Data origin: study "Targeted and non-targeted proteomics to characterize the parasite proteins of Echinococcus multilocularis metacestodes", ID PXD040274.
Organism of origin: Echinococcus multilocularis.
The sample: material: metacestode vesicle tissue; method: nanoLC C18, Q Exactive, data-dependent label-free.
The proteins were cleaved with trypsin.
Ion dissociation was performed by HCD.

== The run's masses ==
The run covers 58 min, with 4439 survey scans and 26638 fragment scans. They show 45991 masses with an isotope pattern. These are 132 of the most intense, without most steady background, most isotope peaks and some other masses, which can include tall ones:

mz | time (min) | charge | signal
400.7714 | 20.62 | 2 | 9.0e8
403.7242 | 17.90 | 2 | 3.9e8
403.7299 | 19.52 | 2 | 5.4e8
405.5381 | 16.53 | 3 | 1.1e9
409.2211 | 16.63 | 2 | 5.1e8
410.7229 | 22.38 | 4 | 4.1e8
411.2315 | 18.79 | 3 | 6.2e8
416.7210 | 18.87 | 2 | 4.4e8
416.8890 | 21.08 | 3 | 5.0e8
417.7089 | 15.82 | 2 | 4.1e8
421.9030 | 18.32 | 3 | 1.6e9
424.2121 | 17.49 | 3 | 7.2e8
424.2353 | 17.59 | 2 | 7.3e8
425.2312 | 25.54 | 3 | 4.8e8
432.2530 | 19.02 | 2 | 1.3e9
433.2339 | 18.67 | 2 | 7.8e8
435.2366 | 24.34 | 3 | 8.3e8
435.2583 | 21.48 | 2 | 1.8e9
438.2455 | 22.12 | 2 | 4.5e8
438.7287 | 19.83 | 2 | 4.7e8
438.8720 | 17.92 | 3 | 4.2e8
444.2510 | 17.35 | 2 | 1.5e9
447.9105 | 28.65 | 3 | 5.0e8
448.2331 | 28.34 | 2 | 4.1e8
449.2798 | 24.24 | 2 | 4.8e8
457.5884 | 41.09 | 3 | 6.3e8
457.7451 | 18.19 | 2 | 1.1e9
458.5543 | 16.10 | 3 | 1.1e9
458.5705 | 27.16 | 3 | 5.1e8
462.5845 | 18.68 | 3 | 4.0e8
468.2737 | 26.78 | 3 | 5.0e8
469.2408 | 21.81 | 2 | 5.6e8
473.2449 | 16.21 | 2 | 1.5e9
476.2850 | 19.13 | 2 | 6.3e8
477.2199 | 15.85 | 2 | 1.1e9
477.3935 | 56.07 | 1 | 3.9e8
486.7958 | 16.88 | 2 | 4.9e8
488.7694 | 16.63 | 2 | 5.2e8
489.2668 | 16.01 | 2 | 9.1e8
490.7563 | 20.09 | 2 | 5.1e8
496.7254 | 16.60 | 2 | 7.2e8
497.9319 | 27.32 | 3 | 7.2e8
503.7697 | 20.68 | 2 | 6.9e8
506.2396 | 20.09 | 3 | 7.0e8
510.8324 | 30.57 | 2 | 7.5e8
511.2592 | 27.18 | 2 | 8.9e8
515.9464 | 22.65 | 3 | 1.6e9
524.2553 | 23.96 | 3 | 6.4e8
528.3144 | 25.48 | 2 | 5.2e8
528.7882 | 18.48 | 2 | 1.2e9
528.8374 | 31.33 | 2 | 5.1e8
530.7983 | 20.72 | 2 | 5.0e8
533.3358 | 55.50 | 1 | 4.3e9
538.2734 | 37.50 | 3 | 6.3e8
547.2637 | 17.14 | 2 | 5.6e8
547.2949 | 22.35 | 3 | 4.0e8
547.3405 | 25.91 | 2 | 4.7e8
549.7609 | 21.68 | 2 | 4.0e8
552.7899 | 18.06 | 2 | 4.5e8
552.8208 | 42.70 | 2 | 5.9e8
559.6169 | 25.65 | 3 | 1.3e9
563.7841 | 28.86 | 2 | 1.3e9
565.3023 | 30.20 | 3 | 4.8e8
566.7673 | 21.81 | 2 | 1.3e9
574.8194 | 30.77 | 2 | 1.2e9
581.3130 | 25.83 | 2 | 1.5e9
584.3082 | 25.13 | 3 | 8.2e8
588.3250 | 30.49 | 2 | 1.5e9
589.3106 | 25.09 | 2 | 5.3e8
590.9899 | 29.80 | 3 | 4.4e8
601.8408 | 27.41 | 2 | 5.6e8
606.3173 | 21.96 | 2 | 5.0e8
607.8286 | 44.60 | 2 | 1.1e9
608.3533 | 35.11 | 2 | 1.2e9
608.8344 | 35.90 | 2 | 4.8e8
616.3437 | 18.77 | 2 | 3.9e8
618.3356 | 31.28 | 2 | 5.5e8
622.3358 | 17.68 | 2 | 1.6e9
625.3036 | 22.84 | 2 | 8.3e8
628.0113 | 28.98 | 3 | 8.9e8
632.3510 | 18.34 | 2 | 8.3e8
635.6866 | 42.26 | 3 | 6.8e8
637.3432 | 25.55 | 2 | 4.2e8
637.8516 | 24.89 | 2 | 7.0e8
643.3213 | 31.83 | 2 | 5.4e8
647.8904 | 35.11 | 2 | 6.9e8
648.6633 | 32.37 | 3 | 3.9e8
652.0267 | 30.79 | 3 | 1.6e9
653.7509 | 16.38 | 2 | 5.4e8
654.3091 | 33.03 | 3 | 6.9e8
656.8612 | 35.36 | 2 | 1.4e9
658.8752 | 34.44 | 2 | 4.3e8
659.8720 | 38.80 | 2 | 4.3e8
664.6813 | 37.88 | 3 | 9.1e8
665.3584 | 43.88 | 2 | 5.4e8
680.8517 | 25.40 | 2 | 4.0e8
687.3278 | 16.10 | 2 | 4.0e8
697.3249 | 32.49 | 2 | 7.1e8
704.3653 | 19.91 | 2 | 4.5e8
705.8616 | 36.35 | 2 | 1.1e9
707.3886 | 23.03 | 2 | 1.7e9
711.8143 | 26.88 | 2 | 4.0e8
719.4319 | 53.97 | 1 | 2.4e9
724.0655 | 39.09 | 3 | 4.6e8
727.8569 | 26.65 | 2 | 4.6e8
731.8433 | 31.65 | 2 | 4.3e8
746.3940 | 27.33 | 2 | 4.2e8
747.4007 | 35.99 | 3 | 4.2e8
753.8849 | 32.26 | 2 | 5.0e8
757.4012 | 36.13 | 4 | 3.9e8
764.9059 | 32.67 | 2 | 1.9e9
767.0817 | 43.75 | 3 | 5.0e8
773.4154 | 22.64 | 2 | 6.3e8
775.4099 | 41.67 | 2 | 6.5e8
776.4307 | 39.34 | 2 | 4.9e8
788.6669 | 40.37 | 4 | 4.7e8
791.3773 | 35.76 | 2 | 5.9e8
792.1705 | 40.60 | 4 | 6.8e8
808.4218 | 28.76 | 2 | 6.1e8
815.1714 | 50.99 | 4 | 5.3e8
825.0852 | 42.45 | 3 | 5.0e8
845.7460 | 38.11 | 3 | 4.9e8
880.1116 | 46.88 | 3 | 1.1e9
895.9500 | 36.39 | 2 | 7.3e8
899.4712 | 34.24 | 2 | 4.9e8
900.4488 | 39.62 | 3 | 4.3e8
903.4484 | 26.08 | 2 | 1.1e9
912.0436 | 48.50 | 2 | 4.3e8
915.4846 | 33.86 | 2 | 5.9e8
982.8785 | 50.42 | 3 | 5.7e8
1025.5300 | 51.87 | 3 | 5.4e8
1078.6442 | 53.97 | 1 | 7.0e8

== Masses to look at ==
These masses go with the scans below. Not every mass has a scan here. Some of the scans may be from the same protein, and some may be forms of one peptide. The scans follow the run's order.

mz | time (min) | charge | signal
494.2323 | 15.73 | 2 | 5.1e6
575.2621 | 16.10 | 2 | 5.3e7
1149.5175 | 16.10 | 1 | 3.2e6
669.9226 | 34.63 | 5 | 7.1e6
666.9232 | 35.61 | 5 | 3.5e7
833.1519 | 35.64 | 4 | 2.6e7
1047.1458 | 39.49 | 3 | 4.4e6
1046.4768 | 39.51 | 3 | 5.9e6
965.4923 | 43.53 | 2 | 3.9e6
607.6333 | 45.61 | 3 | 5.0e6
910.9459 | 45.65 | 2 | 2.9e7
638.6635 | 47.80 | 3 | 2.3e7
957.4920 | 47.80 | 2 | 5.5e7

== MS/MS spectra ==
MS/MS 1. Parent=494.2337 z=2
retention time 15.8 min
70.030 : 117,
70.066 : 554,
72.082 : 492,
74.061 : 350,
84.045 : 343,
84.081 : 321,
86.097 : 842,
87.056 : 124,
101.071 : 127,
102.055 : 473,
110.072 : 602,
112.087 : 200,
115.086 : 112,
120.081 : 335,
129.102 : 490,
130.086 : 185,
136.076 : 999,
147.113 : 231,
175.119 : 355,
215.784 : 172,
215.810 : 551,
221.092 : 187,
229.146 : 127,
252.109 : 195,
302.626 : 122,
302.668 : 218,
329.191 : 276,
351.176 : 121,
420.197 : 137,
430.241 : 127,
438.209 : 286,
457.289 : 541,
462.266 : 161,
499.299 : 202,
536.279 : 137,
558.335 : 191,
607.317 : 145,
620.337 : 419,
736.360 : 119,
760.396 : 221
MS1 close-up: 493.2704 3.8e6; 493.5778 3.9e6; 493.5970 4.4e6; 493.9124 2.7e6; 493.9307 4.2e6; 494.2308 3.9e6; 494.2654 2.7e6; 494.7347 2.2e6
Peak identities: 175.119 y1 +R, 462.266 y4 +SIS, 620.337 y6 +GT, 221.092 b2 +YG, 760.396 y8-CH4SO, 74.061 immonium T, 86.097 immonium L/I, 112.087 immonium R-NH3, 136.076 immonium Y
Sequence: YGM(ox)GTSISR
Certainty: 99%
Protein: Pyruvate dehydrogenase E1 component subunit alpha (A0A068Y8I5)
Apparently also in the isolation window: HNVSPDGTLTPGRK, charge 3, m/z 493.59; its peaks: 147.113 y1, 252.109 b2, 351.176 b3, 438.209 b4, 457.289 y4, 558.335 y5

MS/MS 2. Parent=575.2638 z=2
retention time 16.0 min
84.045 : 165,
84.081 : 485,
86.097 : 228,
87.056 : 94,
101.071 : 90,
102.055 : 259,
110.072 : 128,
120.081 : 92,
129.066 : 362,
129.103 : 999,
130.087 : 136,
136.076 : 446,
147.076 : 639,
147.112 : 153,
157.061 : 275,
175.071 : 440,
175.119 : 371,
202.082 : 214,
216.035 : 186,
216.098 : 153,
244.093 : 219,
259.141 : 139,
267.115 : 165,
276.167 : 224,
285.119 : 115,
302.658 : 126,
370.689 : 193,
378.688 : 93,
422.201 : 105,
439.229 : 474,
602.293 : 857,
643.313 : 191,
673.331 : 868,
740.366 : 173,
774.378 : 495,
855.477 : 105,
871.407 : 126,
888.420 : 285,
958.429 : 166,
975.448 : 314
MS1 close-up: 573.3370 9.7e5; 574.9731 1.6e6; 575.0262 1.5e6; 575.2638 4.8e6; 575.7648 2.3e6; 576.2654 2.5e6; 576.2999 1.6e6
Peak identities: 175.119 y1 +R, 276.167 y2 +T, 439.229 y3 +Y, 602.293 y4 +Y, 673.331 y5 +A, 774.378 y6 +T, 888.420 y7 +N, 975.448 y8 +S, 175.071 b2 +SS, 259.141 y2-NH3, 422.201 y3-NH3, 378.688 y6-H2O^2, 958.429 y8-NH3, 157.061 b2-H2O, 244.093 b3-H2O, 147.076 a2, 202.082 internal SN, 216.098 internal NT, 87.056 immonium N, 136.076 immonium Y
Sequence: SSSNTAYYTR
Certainty: 99%
Protein: Pyruvate dehydrogenase E1 component subunit alpha (A0A068Y8I5)

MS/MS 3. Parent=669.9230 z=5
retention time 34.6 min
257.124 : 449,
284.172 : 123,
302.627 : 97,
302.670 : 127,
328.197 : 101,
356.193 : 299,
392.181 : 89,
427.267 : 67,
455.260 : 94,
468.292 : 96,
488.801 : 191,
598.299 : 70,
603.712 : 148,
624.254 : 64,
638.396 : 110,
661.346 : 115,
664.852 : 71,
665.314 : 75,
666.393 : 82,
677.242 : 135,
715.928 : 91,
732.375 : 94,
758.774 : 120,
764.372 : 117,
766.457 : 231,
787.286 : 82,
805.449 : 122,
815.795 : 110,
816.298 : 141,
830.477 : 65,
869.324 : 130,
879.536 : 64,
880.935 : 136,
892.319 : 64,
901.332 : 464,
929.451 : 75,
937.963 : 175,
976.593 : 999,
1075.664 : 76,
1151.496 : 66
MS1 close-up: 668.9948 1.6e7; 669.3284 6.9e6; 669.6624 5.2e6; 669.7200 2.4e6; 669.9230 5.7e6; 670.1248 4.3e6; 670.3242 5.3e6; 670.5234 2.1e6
Peak identities: 284.172 y2 +HK, 468.292 y4 +AL, 638.396 y6 +GI, 766.457 y8 +GA, 879.536 y9 +L, 976.593 y10 +P, 488.801 y10^2, 1075.664 y11 +V, 666.393 y14^2 +GAQ, 715.928 y15^2 +V, 603.712 b10^2, 677.242 b11^2 +F, 758.774 b12^2 +Y, 787.286 b13^2 +G, 815.795 b14^2 +G, 901.332 b16^2 +NG, 892.319 b16-H2O^2, 257.124 internal GAQ, 356.193 internal VGAQ, 816.298 b14^2 M+1
Sequence: GGSMHM(ox)YC(cam)HEFYGGNGIVGAQVPLGAGIALHK isolated at M+1
Certainty: 50%
Other candidates: GGSM(ox)HMYC(cam)HEFYGGNGIVGAQVPLGAGIALHK isolated at M+1 40%
Same sequence; the site is what is uncertain.
Protein: Pyruvate dehydrogenase E1 component subunit alpha (A0A068Y8I5)

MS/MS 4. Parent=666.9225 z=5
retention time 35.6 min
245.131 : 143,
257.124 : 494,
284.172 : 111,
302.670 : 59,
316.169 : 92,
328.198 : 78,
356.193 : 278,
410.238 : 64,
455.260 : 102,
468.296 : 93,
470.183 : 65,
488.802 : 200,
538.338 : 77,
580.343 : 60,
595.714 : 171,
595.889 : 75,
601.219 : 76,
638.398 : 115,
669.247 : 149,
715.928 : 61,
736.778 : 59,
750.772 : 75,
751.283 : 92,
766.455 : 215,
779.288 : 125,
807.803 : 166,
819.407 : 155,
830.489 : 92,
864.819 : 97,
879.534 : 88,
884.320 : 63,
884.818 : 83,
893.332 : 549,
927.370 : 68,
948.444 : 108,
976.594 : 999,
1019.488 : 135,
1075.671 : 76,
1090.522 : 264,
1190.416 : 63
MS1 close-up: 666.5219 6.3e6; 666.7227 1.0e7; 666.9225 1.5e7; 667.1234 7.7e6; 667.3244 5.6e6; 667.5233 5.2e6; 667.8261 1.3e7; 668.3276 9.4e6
Peak identities: 284.172 y2 +HK, 468.296 y4 +AL, 638.398 y6 +GI, 766.455 y8 +GA, 879.534 y9 +L, 976.594 y10 +P, 488.802 y10^2, 1075.671 y11 +V, 538.338 y11^2, 715.928 y15^2, 470.183 b5, 601.219 b6 +M, 1190.416 b10, 595.714 b10^2, 669.247 b11^2 +F, 750.772 b12^2 +Y, 779.288 b13^2 +G, 807.803 b14^2 +G, 864.819 b15^2 +N, 893.332 b16^2 +G, 595.889 b16^3, 884.320 b16-H2O^2, 884.818 b16-NH3^2, 257.124 internal GAQ, 356.193 internal VGAQ
Sequence: GGSMHMYC(cam)HEFYGGNGIVGAQVPLGAGIALHK isolated at M+2
Certainty: 98%
Protein: Pyruvate dehydrogenase E1 component subunit alpha (A0A068Y8I5)

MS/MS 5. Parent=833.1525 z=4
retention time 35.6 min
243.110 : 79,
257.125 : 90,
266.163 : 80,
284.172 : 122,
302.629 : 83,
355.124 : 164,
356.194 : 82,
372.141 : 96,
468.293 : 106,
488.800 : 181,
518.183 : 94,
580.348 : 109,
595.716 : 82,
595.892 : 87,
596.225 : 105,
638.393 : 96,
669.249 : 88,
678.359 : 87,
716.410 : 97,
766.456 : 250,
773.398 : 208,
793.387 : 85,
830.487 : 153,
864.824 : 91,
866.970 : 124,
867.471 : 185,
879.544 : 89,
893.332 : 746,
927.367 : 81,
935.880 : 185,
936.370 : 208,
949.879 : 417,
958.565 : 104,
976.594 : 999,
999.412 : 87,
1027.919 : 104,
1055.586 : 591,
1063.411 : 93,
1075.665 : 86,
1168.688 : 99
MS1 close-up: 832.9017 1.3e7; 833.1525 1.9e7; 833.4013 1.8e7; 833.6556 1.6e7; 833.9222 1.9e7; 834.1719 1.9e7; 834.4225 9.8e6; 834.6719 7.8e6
Peak identities: 284.172 y2 +HK, 468.293 y4 +AL, 638.393 y6 +GI, 766.456 y8 +GA, 879.544 y9 +L, 976.594 y10 +P, 488.800 y10^2, 1075.665 y11 +V, 595.716 b10^2, 669.249 b11^2 +F, 864.824 b15^2, 893.332 b16^2 +G, 595.892 b16^3, 949.879 b17^2 +I, 999.412 b18^2 +V, 1027.919 b19^2 +G, 266.163 y2-H2O, 257.125 internal GAQ, 356.194 internal VGAQ, 596.225 b16^3 M+1
Sequence: GGSMHMYC(cam)HEFYGGNGIVGAQVPLGAGIALHK isolated at M+1
Certainty: 90%
Protein: Pyruvate dehydrogenase E1 component subunit alpha (A0A068Y8I5)

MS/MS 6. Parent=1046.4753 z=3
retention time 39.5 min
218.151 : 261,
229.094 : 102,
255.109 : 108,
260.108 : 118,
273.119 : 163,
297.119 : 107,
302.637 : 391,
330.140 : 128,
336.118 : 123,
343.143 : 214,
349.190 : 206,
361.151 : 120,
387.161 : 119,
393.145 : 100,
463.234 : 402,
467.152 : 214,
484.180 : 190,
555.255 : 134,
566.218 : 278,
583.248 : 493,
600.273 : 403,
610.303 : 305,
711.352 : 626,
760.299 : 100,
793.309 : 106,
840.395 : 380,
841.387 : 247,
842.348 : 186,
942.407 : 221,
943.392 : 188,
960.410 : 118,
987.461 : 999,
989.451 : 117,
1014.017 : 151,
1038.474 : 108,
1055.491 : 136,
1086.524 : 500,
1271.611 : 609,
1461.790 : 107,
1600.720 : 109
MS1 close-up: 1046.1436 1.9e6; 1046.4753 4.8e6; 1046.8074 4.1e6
Peak identities: 218.151 y2 +AK, 349.190 y3 +M, 463.234 y4 +N, 610.303 y5 +F, 711.352 y6 +T, 840.395 y7 +E, 987.461 y8 +F, 1086.524 y9 +V, 1271.611 y11 +GQ, 1600.720 y14 +SNQ, 273.119 b3 +NGT, 387.161 b4 +N, 600.273 b6 +NV, 760.299 b7 +C(cam), 960.410 b9 +VT, 255.109 b3-H2O, 484.180 b5-NH3, 583.248 b6-NH3, 842.348 b8-NH3, 942.407 b9-H2O, 943.392 b9-NH3, 1055.491 b10-H2O, 229.094 internal NN, 260.108 internal VC(cam), 330.140 internal TNN, 336.118 internal YGD, 343.143 internal C(cam)VT-H2O, 361.151 internal C(cam)VT
Sequence: NGTNNVC(cam)VTIYGDGASNQGQVFETFNMAK isolated at M+1
Certainty: 95%
Protein: Pyruvate dehydrogenase E1 component subunit alpha (A0A068Y8I5)

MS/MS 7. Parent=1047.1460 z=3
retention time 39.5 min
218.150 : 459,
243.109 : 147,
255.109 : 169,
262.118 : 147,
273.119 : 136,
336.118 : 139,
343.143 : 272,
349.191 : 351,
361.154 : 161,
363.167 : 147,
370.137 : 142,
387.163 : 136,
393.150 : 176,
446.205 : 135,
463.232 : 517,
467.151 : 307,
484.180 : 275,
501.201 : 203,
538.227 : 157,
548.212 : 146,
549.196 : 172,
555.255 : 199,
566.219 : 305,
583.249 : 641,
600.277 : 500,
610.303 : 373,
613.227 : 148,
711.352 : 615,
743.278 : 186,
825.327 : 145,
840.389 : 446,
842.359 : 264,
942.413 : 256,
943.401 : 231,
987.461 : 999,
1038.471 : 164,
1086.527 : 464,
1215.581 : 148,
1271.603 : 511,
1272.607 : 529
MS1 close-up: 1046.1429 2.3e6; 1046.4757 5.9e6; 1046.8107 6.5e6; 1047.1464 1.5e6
Peak identities: 218.150 y2 +AK, 349.191 y3 +M, 463.232 y4 +N, 610.303 y5 +F, 711.352 y6 +T, 840.389 y7 +E, 987.461 y8 +F, 1086.527 y9 +V, 1271.603 y11 +GQ, 273.119 b3 +NGT, 387.163 b4 +N, 501.201 b5 +N, 600.277 b6 +V, 446.205 y4-NH3, 255.109 b3-H2O, 370.137 b4-NH3, 484.180 b5-NH3, 583.249 b6-NH3, 743.278 b7-NH3, 942.413 b9-H2O, 943.401 b9-NH3, 243.109 internal NQ, 262.118 internal FN, 336.118 internal YGD, 343.143 internal C(cam)VT-H2O, 361.154 internal C(cam)VT, 363.167 internal TFN, 1272.607 y11 M+1
Sequence: NGTNNVC(cam)VTIYGDGASNQGQVFETFNMAK isolated at M+3
Certainty: 85%
Protein: Pyruvate dehydrogenase E1 component subunit alpha (A0A068Y8I5)

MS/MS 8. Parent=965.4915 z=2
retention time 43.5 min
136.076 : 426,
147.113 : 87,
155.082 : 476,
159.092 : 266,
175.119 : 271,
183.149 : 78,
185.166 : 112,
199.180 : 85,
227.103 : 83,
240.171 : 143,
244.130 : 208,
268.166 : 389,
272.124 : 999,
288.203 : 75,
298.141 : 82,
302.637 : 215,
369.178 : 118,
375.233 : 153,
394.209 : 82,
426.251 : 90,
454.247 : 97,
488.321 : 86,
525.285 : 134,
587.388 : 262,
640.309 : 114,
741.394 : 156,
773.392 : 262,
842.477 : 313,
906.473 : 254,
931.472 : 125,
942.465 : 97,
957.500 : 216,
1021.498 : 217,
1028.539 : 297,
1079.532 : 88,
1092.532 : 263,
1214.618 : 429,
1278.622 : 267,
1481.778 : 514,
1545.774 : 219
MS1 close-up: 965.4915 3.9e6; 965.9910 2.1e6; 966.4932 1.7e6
Peak identities: 175.119 y1 +R, 375.233 y3 +TV, 488.321 y4 +L, 587.388 y5 +V, 906.473 y8 +GM(ox)D, 1021.498 y9 +D, 1092.532 y10 +A, 1278.622 y11 +W, 1545.774 y14 +PGI, 773.392 y14^2, 272.124 b3 +GDV, 842.477 y8-CH4SO, 957.500 y9-CH4SO, 1028.539 y10-CH4SO, 1214.618 y11-CH4SO, 1481.778 y14-CH4SO, 741.394 y14-CH4SO^2, 244.130 a3, 155.082 internal PG, 268.166 internal IPG, 454.247 internal PGIW, 525.285 internal PGIWA, 640.309 internal PGIWAD, 159.092 immonium W
Sequence: GDVIPGIWADGM(ox)DVLTVR
Certainty: 99%
Protein: Pyruvate dehydrogenase E1 component subunit alpha (A0A068Y8I5)

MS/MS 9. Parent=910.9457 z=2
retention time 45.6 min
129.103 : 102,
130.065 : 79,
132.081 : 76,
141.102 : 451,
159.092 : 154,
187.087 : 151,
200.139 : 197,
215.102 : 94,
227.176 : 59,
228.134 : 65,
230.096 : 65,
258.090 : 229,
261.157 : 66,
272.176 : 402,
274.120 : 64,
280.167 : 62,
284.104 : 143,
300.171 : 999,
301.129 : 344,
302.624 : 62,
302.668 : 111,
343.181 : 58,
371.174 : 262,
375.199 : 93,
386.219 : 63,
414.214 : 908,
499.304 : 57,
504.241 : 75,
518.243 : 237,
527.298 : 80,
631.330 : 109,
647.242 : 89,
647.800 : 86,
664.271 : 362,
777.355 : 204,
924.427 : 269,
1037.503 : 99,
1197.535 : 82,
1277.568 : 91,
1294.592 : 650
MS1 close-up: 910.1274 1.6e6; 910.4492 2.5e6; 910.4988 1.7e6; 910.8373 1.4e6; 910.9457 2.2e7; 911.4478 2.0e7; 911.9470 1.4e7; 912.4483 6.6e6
Peak identities: 261.157 y2 +NK, 375.199 y3 +N, 504.241 y4 +E, 664.271 y5 +C(cam), 777.355 y6 +I, 924.427 y7 +F, 1037.503 y8 +I, 1197.535 y9 +C(cam), 1294.592 y10 +P, 647.800 y10^2, 300.171 b2 +LW, 414.214 b3 +N, 527.298 b4 +L, 129.103 y1-H2O, 647.242 y5-NH3, 1277.568 y10-NH3, 272.176 a2, 386.219 a3, 499.304 a4, 200.139 internal NL-CO, 228.134 internal NL, 230.096 internal PC(cam)-CO, 258.090 internal PC(cam), 274.120 internal C(cam)I, 301.129 internal WN, 371.174 internal LPC(cam), 518.243 internal PC(cam)IF, 631.330 internal PC(cam)IFI, 159.092 immonium W
Sequence: LWNLPC(cam)IFIC(cam)ENNK
Certainty: 99%
Protein: Pyruvate dehydrogenase E1 component subunit alpha (A0A068Y8I5)

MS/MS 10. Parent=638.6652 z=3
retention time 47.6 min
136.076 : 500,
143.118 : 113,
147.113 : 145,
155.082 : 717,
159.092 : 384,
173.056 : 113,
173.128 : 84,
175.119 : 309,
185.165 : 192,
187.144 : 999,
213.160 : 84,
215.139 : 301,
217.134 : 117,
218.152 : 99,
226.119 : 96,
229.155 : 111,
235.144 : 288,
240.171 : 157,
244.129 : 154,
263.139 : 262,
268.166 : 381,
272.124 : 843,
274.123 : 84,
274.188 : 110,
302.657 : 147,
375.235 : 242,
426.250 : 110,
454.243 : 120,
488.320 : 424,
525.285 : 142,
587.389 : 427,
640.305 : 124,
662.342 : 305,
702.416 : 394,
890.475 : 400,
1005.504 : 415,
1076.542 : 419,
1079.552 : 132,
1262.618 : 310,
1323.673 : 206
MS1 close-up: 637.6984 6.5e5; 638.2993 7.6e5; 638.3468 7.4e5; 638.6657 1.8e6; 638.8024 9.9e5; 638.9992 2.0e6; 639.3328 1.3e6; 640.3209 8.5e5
Relative to scan 8, this peptide measures about 15.99 Da lighter. Recurring here: that scan's b3, y1, y3, y4 and y5. Moved by the same mass: that scan's y8 to 890.475, y9 to 1005.504, y10 to 1076.542, y11 to 1262.618.
Peak identities: 175.119 y1 +R, 274.188 y2 +V, 375.235 y3 +T, 488.320 y4 +L, 587.389 y5 +V, 702.416 y6 +D, 890.475 y8 +GM, 1005.504 y9 +D, 1076.542 y10 +A, 1262.618 y11 +W, 173.056 b2 +GD, 272.124 b3 +V, 244.129 a3, 155.082 internal PG, 185.165 internal VI-CO, 187.144 internal LT-CO, 213.160 internal VI, 215.139 internal LT, 268.166 internal IPG, 454.243 internal PGIW, 525.285 internal PGIWA, 640.305 internal PGIWAD, 159.092 immonium W
Sequence: GDVIPGIWADGMDVLTVR
Certainty: 99%
Protein: Pyruvate dehydrogenase E1 component subunit alpha (A0A068Y8I5)

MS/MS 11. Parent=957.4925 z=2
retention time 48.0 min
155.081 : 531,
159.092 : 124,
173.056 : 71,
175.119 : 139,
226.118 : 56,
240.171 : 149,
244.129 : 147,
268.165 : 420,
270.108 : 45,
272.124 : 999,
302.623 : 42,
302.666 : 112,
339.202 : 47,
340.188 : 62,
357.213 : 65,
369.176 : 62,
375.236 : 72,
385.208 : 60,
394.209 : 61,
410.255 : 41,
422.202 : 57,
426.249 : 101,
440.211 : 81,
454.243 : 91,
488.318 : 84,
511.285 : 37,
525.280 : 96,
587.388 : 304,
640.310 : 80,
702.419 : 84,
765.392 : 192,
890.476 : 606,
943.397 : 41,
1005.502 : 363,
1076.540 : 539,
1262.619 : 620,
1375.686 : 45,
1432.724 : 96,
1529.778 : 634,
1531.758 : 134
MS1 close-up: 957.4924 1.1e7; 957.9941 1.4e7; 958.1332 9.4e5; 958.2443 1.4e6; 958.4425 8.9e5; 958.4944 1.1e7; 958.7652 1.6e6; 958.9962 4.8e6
Same neutral mass as scan 10, at another charge and at about the same time. Recurring here: that scan's y3, y4, y5, y6, y8, y9, y10 and y11.
Peak identities: 175.119 y1 +R, 375.236 y3 +TV, 488.318 y4 +L, 587.388 y5 +V, 702.419 y6 +D, 890.476 y8 +GM, 1005.502 y9 +D, 1076.540 y10 +A, 1262.619 y11 +W, 1432.724 y13 +GI, 1529.778 y14 +P, 765.392 y14^2, 173.056 b2 +GD, 272.124 b3 +V, 385.208 b4 +I, 244.129 a3, 357.213 a4, 155.081 internal PG, 268.165 internal IPG, 454.243 internal PGIW, 525.280 internal PGIWA, 640.310 internal PGIWAD, 159.092 immonium W
Sequence: GDVIPGIWADGMDVLTVR
Certainty: 99%
Protein: Pyruvate dehydrogenase E1 component subunit alpha (A0A068Y8I5)

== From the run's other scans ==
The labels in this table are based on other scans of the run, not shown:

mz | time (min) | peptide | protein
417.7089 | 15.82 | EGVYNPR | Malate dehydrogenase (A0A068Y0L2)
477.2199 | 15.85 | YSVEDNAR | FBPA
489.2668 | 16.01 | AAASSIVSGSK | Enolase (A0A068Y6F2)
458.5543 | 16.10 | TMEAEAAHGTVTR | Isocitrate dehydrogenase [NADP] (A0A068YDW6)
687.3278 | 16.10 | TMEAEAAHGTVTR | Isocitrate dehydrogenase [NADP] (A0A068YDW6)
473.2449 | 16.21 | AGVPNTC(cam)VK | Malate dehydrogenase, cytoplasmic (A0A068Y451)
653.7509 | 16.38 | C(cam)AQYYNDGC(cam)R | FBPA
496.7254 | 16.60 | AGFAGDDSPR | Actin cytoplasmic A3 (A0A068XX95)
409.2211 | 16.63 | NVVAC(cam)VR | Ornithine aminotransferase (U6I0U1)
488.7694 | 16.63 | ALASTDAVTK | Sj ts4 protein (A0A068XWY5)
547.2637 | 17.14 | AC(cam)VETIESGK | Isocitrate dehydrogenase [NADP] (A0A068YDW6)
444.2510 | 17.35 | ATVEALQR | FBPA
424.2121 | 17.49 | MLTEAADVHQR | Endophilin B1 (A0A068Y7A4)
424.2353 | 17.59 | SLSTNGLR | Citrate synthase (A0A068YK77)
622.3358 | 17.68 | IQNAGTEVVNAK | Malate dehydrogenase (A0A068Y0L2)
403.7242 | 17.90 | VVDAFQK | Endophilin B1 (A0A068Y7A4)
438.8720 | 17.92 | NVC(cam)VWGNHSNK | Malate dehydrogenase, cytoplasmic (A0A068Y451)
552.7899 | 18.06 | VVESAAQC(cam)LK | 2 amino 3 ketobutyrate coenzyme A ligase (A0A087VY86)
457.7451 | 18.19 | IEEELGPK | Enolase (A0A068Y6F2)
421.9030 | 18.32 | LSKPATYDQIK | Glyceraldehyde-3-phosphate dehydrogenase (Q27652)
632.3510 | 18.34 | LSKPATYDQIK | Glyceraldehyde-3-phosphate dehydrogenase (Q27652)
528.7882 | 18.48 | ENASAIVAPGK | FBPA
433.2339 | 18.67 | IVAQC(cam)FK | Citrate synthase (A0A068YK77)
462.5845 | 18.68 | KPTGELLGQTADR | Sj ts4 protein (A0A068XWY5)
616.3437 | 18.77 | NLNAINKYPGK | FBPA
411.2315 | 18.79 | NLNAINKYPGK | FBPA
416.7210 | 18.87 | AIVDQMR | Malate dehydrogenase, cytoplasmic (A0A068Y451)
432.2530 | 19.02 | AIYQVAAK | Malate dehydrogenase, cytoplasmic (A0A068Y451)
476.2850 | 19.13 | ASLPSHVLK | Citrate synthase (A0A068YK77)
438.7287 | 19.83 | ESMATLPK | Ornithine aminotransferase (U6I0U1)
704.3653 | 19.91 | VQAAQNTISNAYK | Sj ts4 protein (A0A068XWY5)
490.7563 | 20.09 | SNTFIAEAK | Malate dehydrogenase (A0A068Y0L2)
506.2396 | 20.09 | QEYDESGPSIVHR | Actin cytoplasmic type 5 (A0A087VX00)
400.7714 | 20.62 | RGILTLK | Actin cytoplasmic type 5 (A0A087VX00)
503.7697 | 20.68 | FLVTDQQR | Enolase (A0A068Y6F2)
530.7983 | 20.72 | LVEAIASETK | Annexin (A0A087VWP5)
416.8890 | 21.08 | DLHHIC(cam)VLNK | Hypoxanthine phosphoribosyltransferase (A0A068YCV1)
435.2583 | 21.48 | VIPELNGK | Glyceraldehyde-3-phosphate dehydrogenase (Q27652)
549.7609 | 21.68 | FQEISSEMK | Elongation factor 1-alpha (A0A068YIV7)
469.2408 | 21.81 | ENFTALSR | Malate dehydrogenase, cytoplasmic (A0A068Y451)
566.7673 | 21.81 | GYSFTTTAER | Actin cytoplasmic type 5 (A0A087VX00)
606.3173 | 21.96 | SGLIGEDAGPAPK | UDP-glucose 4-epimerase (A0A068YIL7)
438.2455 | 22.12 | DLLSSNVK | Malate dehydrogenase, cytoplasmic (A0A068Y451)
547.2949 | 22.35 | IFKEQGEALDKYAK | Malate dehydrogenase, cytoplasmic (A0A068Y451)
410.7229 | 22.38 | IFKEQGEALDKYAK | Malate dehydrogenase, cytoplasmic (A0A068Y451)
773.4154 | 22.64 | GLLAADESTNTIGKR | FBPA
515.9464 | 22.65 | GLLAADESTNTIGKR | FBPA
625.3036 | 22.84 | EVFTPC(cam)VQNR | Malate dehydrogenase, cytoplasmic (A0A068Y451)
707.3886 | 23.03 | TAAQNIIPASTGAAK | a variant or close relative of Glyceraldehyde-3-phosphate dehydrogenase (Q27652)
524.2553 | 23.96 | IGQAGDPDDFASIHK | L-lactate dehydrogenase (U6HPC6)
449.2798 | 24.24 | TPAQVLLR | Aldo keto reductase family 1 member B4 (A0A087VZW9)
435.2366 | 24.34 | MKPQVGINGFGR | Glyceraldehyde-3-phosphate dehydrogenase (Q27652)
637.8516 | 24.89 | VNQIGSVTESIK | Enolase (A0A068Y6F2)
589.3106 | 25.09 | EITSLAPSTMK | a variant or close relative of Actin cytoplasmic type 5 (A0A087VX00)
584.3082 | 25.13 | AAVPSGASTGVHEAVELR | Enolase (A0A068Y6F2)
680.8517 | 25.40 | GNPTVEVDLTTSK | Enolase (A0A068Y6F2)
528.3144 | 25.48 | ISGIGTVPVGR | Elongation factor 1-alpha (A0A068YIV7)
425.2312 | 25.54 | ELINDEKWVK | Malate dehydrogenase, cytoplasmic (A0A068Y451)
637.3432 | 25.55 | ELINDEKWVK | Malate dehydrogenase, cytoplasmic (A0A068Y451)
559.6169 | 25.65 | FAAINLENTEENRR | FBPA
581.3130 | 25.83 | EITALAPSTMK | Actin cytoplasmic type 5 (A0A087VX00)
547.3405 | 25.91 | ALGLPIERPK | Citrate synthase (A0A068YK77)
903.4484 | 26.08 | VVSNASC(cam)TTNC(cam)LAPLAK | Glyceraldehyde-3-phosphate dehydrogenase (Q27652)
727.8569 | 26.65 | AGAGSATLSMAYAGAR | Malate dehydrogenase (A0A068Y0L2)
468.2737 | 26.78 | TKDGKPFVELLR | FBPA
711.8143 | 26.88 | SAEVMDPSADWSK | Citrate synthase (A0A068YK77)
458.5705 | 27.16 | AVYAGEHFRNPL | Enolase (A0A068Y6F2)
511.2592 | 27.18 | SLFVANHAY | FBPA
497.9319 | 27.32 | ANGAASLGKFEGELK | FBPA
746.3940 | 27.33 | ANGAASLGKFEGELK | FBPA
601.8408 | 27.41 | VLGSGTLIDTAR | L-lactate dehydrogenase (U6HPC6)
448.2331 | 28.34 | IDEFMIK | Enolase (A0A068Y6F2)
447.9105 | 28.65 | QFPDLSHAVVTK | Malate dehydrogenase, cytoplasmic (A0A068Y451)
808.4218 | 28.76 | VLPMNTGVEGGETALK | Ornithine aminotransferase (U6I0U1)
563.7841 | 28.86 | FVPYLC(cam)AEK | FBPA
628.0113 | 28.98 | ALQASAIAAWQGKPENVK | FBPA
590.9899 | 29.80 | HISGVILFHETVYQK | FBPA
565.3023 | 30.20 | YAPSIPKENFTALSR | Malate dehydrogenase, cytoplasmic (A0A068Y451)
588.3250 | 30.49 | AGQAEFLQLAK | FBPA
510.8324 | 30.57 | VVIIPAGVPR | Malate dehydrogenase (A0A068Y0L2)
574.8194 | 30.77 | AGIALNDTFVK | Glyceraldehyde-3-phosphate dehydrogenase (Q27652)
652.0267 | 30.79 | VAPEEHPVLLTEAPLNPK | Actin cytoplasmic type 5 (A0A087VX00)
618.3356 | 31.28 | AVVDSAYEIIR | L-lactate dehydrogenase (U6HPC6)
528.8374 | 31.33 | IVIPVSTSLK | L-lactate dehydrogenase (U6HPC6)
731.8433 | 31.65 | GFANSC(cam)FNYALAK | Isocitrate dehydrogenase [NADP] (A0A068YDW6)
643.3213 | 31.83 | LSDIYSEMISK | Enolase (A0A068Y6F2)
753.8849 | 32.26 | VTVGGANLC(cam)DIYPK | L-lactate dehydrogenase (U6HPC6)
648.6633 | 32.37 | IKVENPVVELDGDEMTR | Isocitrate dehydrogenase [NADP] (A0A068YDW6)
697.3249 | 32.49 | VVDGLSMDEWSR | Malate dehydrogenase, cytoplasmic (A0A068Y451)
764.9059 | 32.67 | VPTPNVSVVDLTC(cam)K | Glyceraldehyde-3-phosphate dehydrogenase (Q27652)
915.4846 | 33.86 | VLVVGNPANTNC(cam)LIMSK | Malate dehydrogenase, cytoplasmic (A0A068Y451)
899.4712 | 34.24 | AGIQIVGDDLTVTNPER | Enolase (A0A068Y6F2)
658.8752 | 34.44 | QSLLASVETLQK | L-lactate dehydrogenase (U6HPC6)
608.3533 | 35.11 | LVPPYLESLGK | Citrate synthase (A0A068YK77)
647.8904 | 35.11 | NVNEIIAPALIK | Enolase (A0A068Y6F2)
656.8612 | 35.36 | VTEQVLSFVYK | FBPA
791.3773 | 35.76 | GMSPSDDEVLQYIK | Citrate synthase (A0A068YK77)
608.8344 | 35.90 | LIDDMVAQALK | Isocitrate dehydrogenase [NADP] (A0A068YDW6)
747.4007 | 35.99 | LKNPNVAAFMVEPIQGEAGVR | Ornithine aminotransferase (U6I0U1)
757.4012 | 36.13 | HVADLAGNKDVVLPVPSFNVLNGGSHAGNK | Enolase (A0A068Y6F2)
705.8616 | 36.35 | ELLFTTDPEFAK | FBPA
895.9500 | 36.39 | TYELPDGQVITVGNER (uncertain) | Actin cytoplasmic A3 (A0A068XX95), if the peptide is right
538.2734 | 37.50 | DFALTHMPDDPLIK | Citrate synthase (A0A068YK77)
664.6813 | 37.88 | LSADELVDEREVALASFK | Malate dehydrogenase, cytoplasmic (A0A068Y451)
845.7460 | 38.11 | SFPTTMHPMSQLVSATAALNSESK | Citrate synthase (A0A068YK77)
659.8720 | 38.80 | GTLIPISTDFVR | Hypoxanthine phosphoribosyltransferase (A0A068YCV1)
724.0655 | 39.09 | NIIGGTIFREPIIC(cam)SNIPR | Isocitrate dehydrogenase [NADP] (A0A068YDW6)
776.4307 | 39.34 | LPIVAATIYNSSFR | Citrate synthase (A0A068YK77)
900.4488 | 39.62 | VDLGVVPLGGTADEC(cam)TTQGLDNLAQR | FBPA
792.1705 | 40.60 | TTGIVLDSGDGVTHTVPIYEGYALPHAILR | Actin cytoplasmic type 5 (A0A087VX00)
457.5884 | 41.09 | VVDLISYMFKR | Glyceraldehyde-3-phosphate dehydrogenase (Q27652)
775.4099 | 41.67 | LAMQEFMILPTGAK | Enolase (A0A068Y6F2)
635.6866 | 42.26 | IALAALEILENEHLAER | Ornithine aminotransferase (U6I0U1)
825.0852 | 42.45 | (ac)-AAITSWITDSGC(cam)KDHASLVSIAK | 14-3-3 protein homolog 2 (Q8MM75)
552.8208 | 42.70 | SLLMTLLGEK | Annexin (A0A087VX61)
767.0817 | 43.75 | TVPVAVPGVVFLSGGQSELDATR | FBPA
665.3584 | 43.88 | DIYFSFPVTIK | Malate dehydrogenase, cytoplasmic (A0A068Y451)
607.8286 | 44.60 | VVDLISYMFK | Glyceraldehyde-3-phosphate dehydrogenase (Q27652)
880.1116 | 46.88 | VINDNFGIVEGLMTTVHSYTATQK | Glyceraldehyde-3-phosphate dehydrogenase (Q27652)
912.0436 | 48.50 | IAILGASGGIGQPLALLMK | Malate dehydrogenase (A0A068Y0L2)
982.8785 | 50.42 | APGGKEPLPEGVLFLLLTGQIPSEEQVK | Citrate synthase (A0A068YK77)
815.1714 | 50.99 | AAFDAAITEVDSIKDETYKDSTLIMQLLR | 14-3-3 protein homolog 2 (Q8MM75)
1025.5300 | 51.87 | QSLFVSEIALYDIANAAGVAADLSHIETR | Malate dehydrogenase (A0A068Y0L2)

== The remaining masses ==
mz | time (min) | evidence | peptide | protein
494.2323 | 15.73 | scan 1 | YGM(ox)GTSISR | Pyruvate dehydrogenase E1 component subunit alpha (A0A068Y8I5)
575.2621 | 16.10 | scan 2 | SSSNTAYYTR | Pyruvate dehydrogenase E1 component subunit alpha (A0A068Y8I5)
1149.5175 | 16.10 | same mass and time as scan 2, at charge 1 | SSSNTAYYTR | Pyruvate dehydrogenase E1 component subunit alpha (A0A068Y8I5)
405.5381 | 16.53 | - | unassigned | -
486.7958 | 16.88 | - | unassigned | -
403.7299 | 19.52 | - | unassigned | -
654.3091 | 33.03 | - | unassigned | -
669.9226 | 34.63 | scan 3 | GGSMHM(ox)YC(cam)HEFYGGNGIVGAQVPLGAGIALHK isolated at M+1 (site uncertain) | Pyruvate dehydrogenase E1 component subunit alpha (A0A068Y8I5)
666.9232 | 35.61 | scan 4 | GGSMHMYC(cam)HEFYGGNGIVGAQVPLGAGIALHK isolated at M+2 | Pyruvate dehydrogenase E1 component subunit alpha (A0A068Y8I5)
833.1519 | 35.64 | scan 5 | GGSMHMYC(cam)HEFYGGNGIVGAQVPLGAGIALHK isolated at M+1 | Pyruvate dehydrogenase E1 component subunit alpha (A0A068Y8I5)
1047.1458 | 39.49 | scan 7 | NGTNNVC(cam)VTIYGDGASNQGQVFETFNMAK isolated at M+3 | Pyruvate dehydrogenase E1 component subunit alpha (A0A068Y8I5)
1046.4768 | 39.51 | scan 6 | NGTNNVC(cam)VTIYGDGASNQGQVFETFNMAK isolated at M+1 | Pyruvate dehydrogenase E1 component subunit alpha (A0A068Y8I5)
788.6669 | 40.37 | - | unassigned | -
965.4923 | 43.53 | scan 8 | GDVIPGIWADGM(ox)DVLTVR | Pyruvate dehydrogenase E1 component subunit alpha (A0A068Y8I5)
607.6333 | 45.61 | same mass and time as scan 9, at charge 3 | LWNLPC(cam)IFIC(cam)ENNK | Pyruvate dehydrogenase E1 component subunit alpha (A0A068Y8I5)
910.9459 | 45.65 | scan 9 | LWNLPC(cam)IFIC(cam)ENNK | Pyruvate dehydrogenase E1 component subunit alpha (A0A068Y8I5)
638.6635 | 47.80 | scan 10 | GDVIPGIWADGMDVLTVR | Pyruvate dehydrogenase E1 component subunit alpha (A0A068Y8I5)
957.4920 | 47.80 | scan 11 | GDVIPGIWADGMDVLTVR | Pyruvate dehydrogenase E1 component subunit alpha (A0A068Y8I5)
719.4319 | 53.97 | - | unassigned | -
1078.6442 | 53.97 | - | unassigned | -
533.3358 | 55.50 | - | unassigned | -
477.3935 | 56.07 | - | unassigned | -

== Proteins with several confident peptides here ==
- Scans 1, 2, 3, 4, 5, 6, 7, 8, 9, 10 and 11: 6 peptides of Pyruvate dehydrogenase E1 component subunit alpha (A0A068Y8I5). These scans cover residues 143-174 and 177-256 of its 384 residues.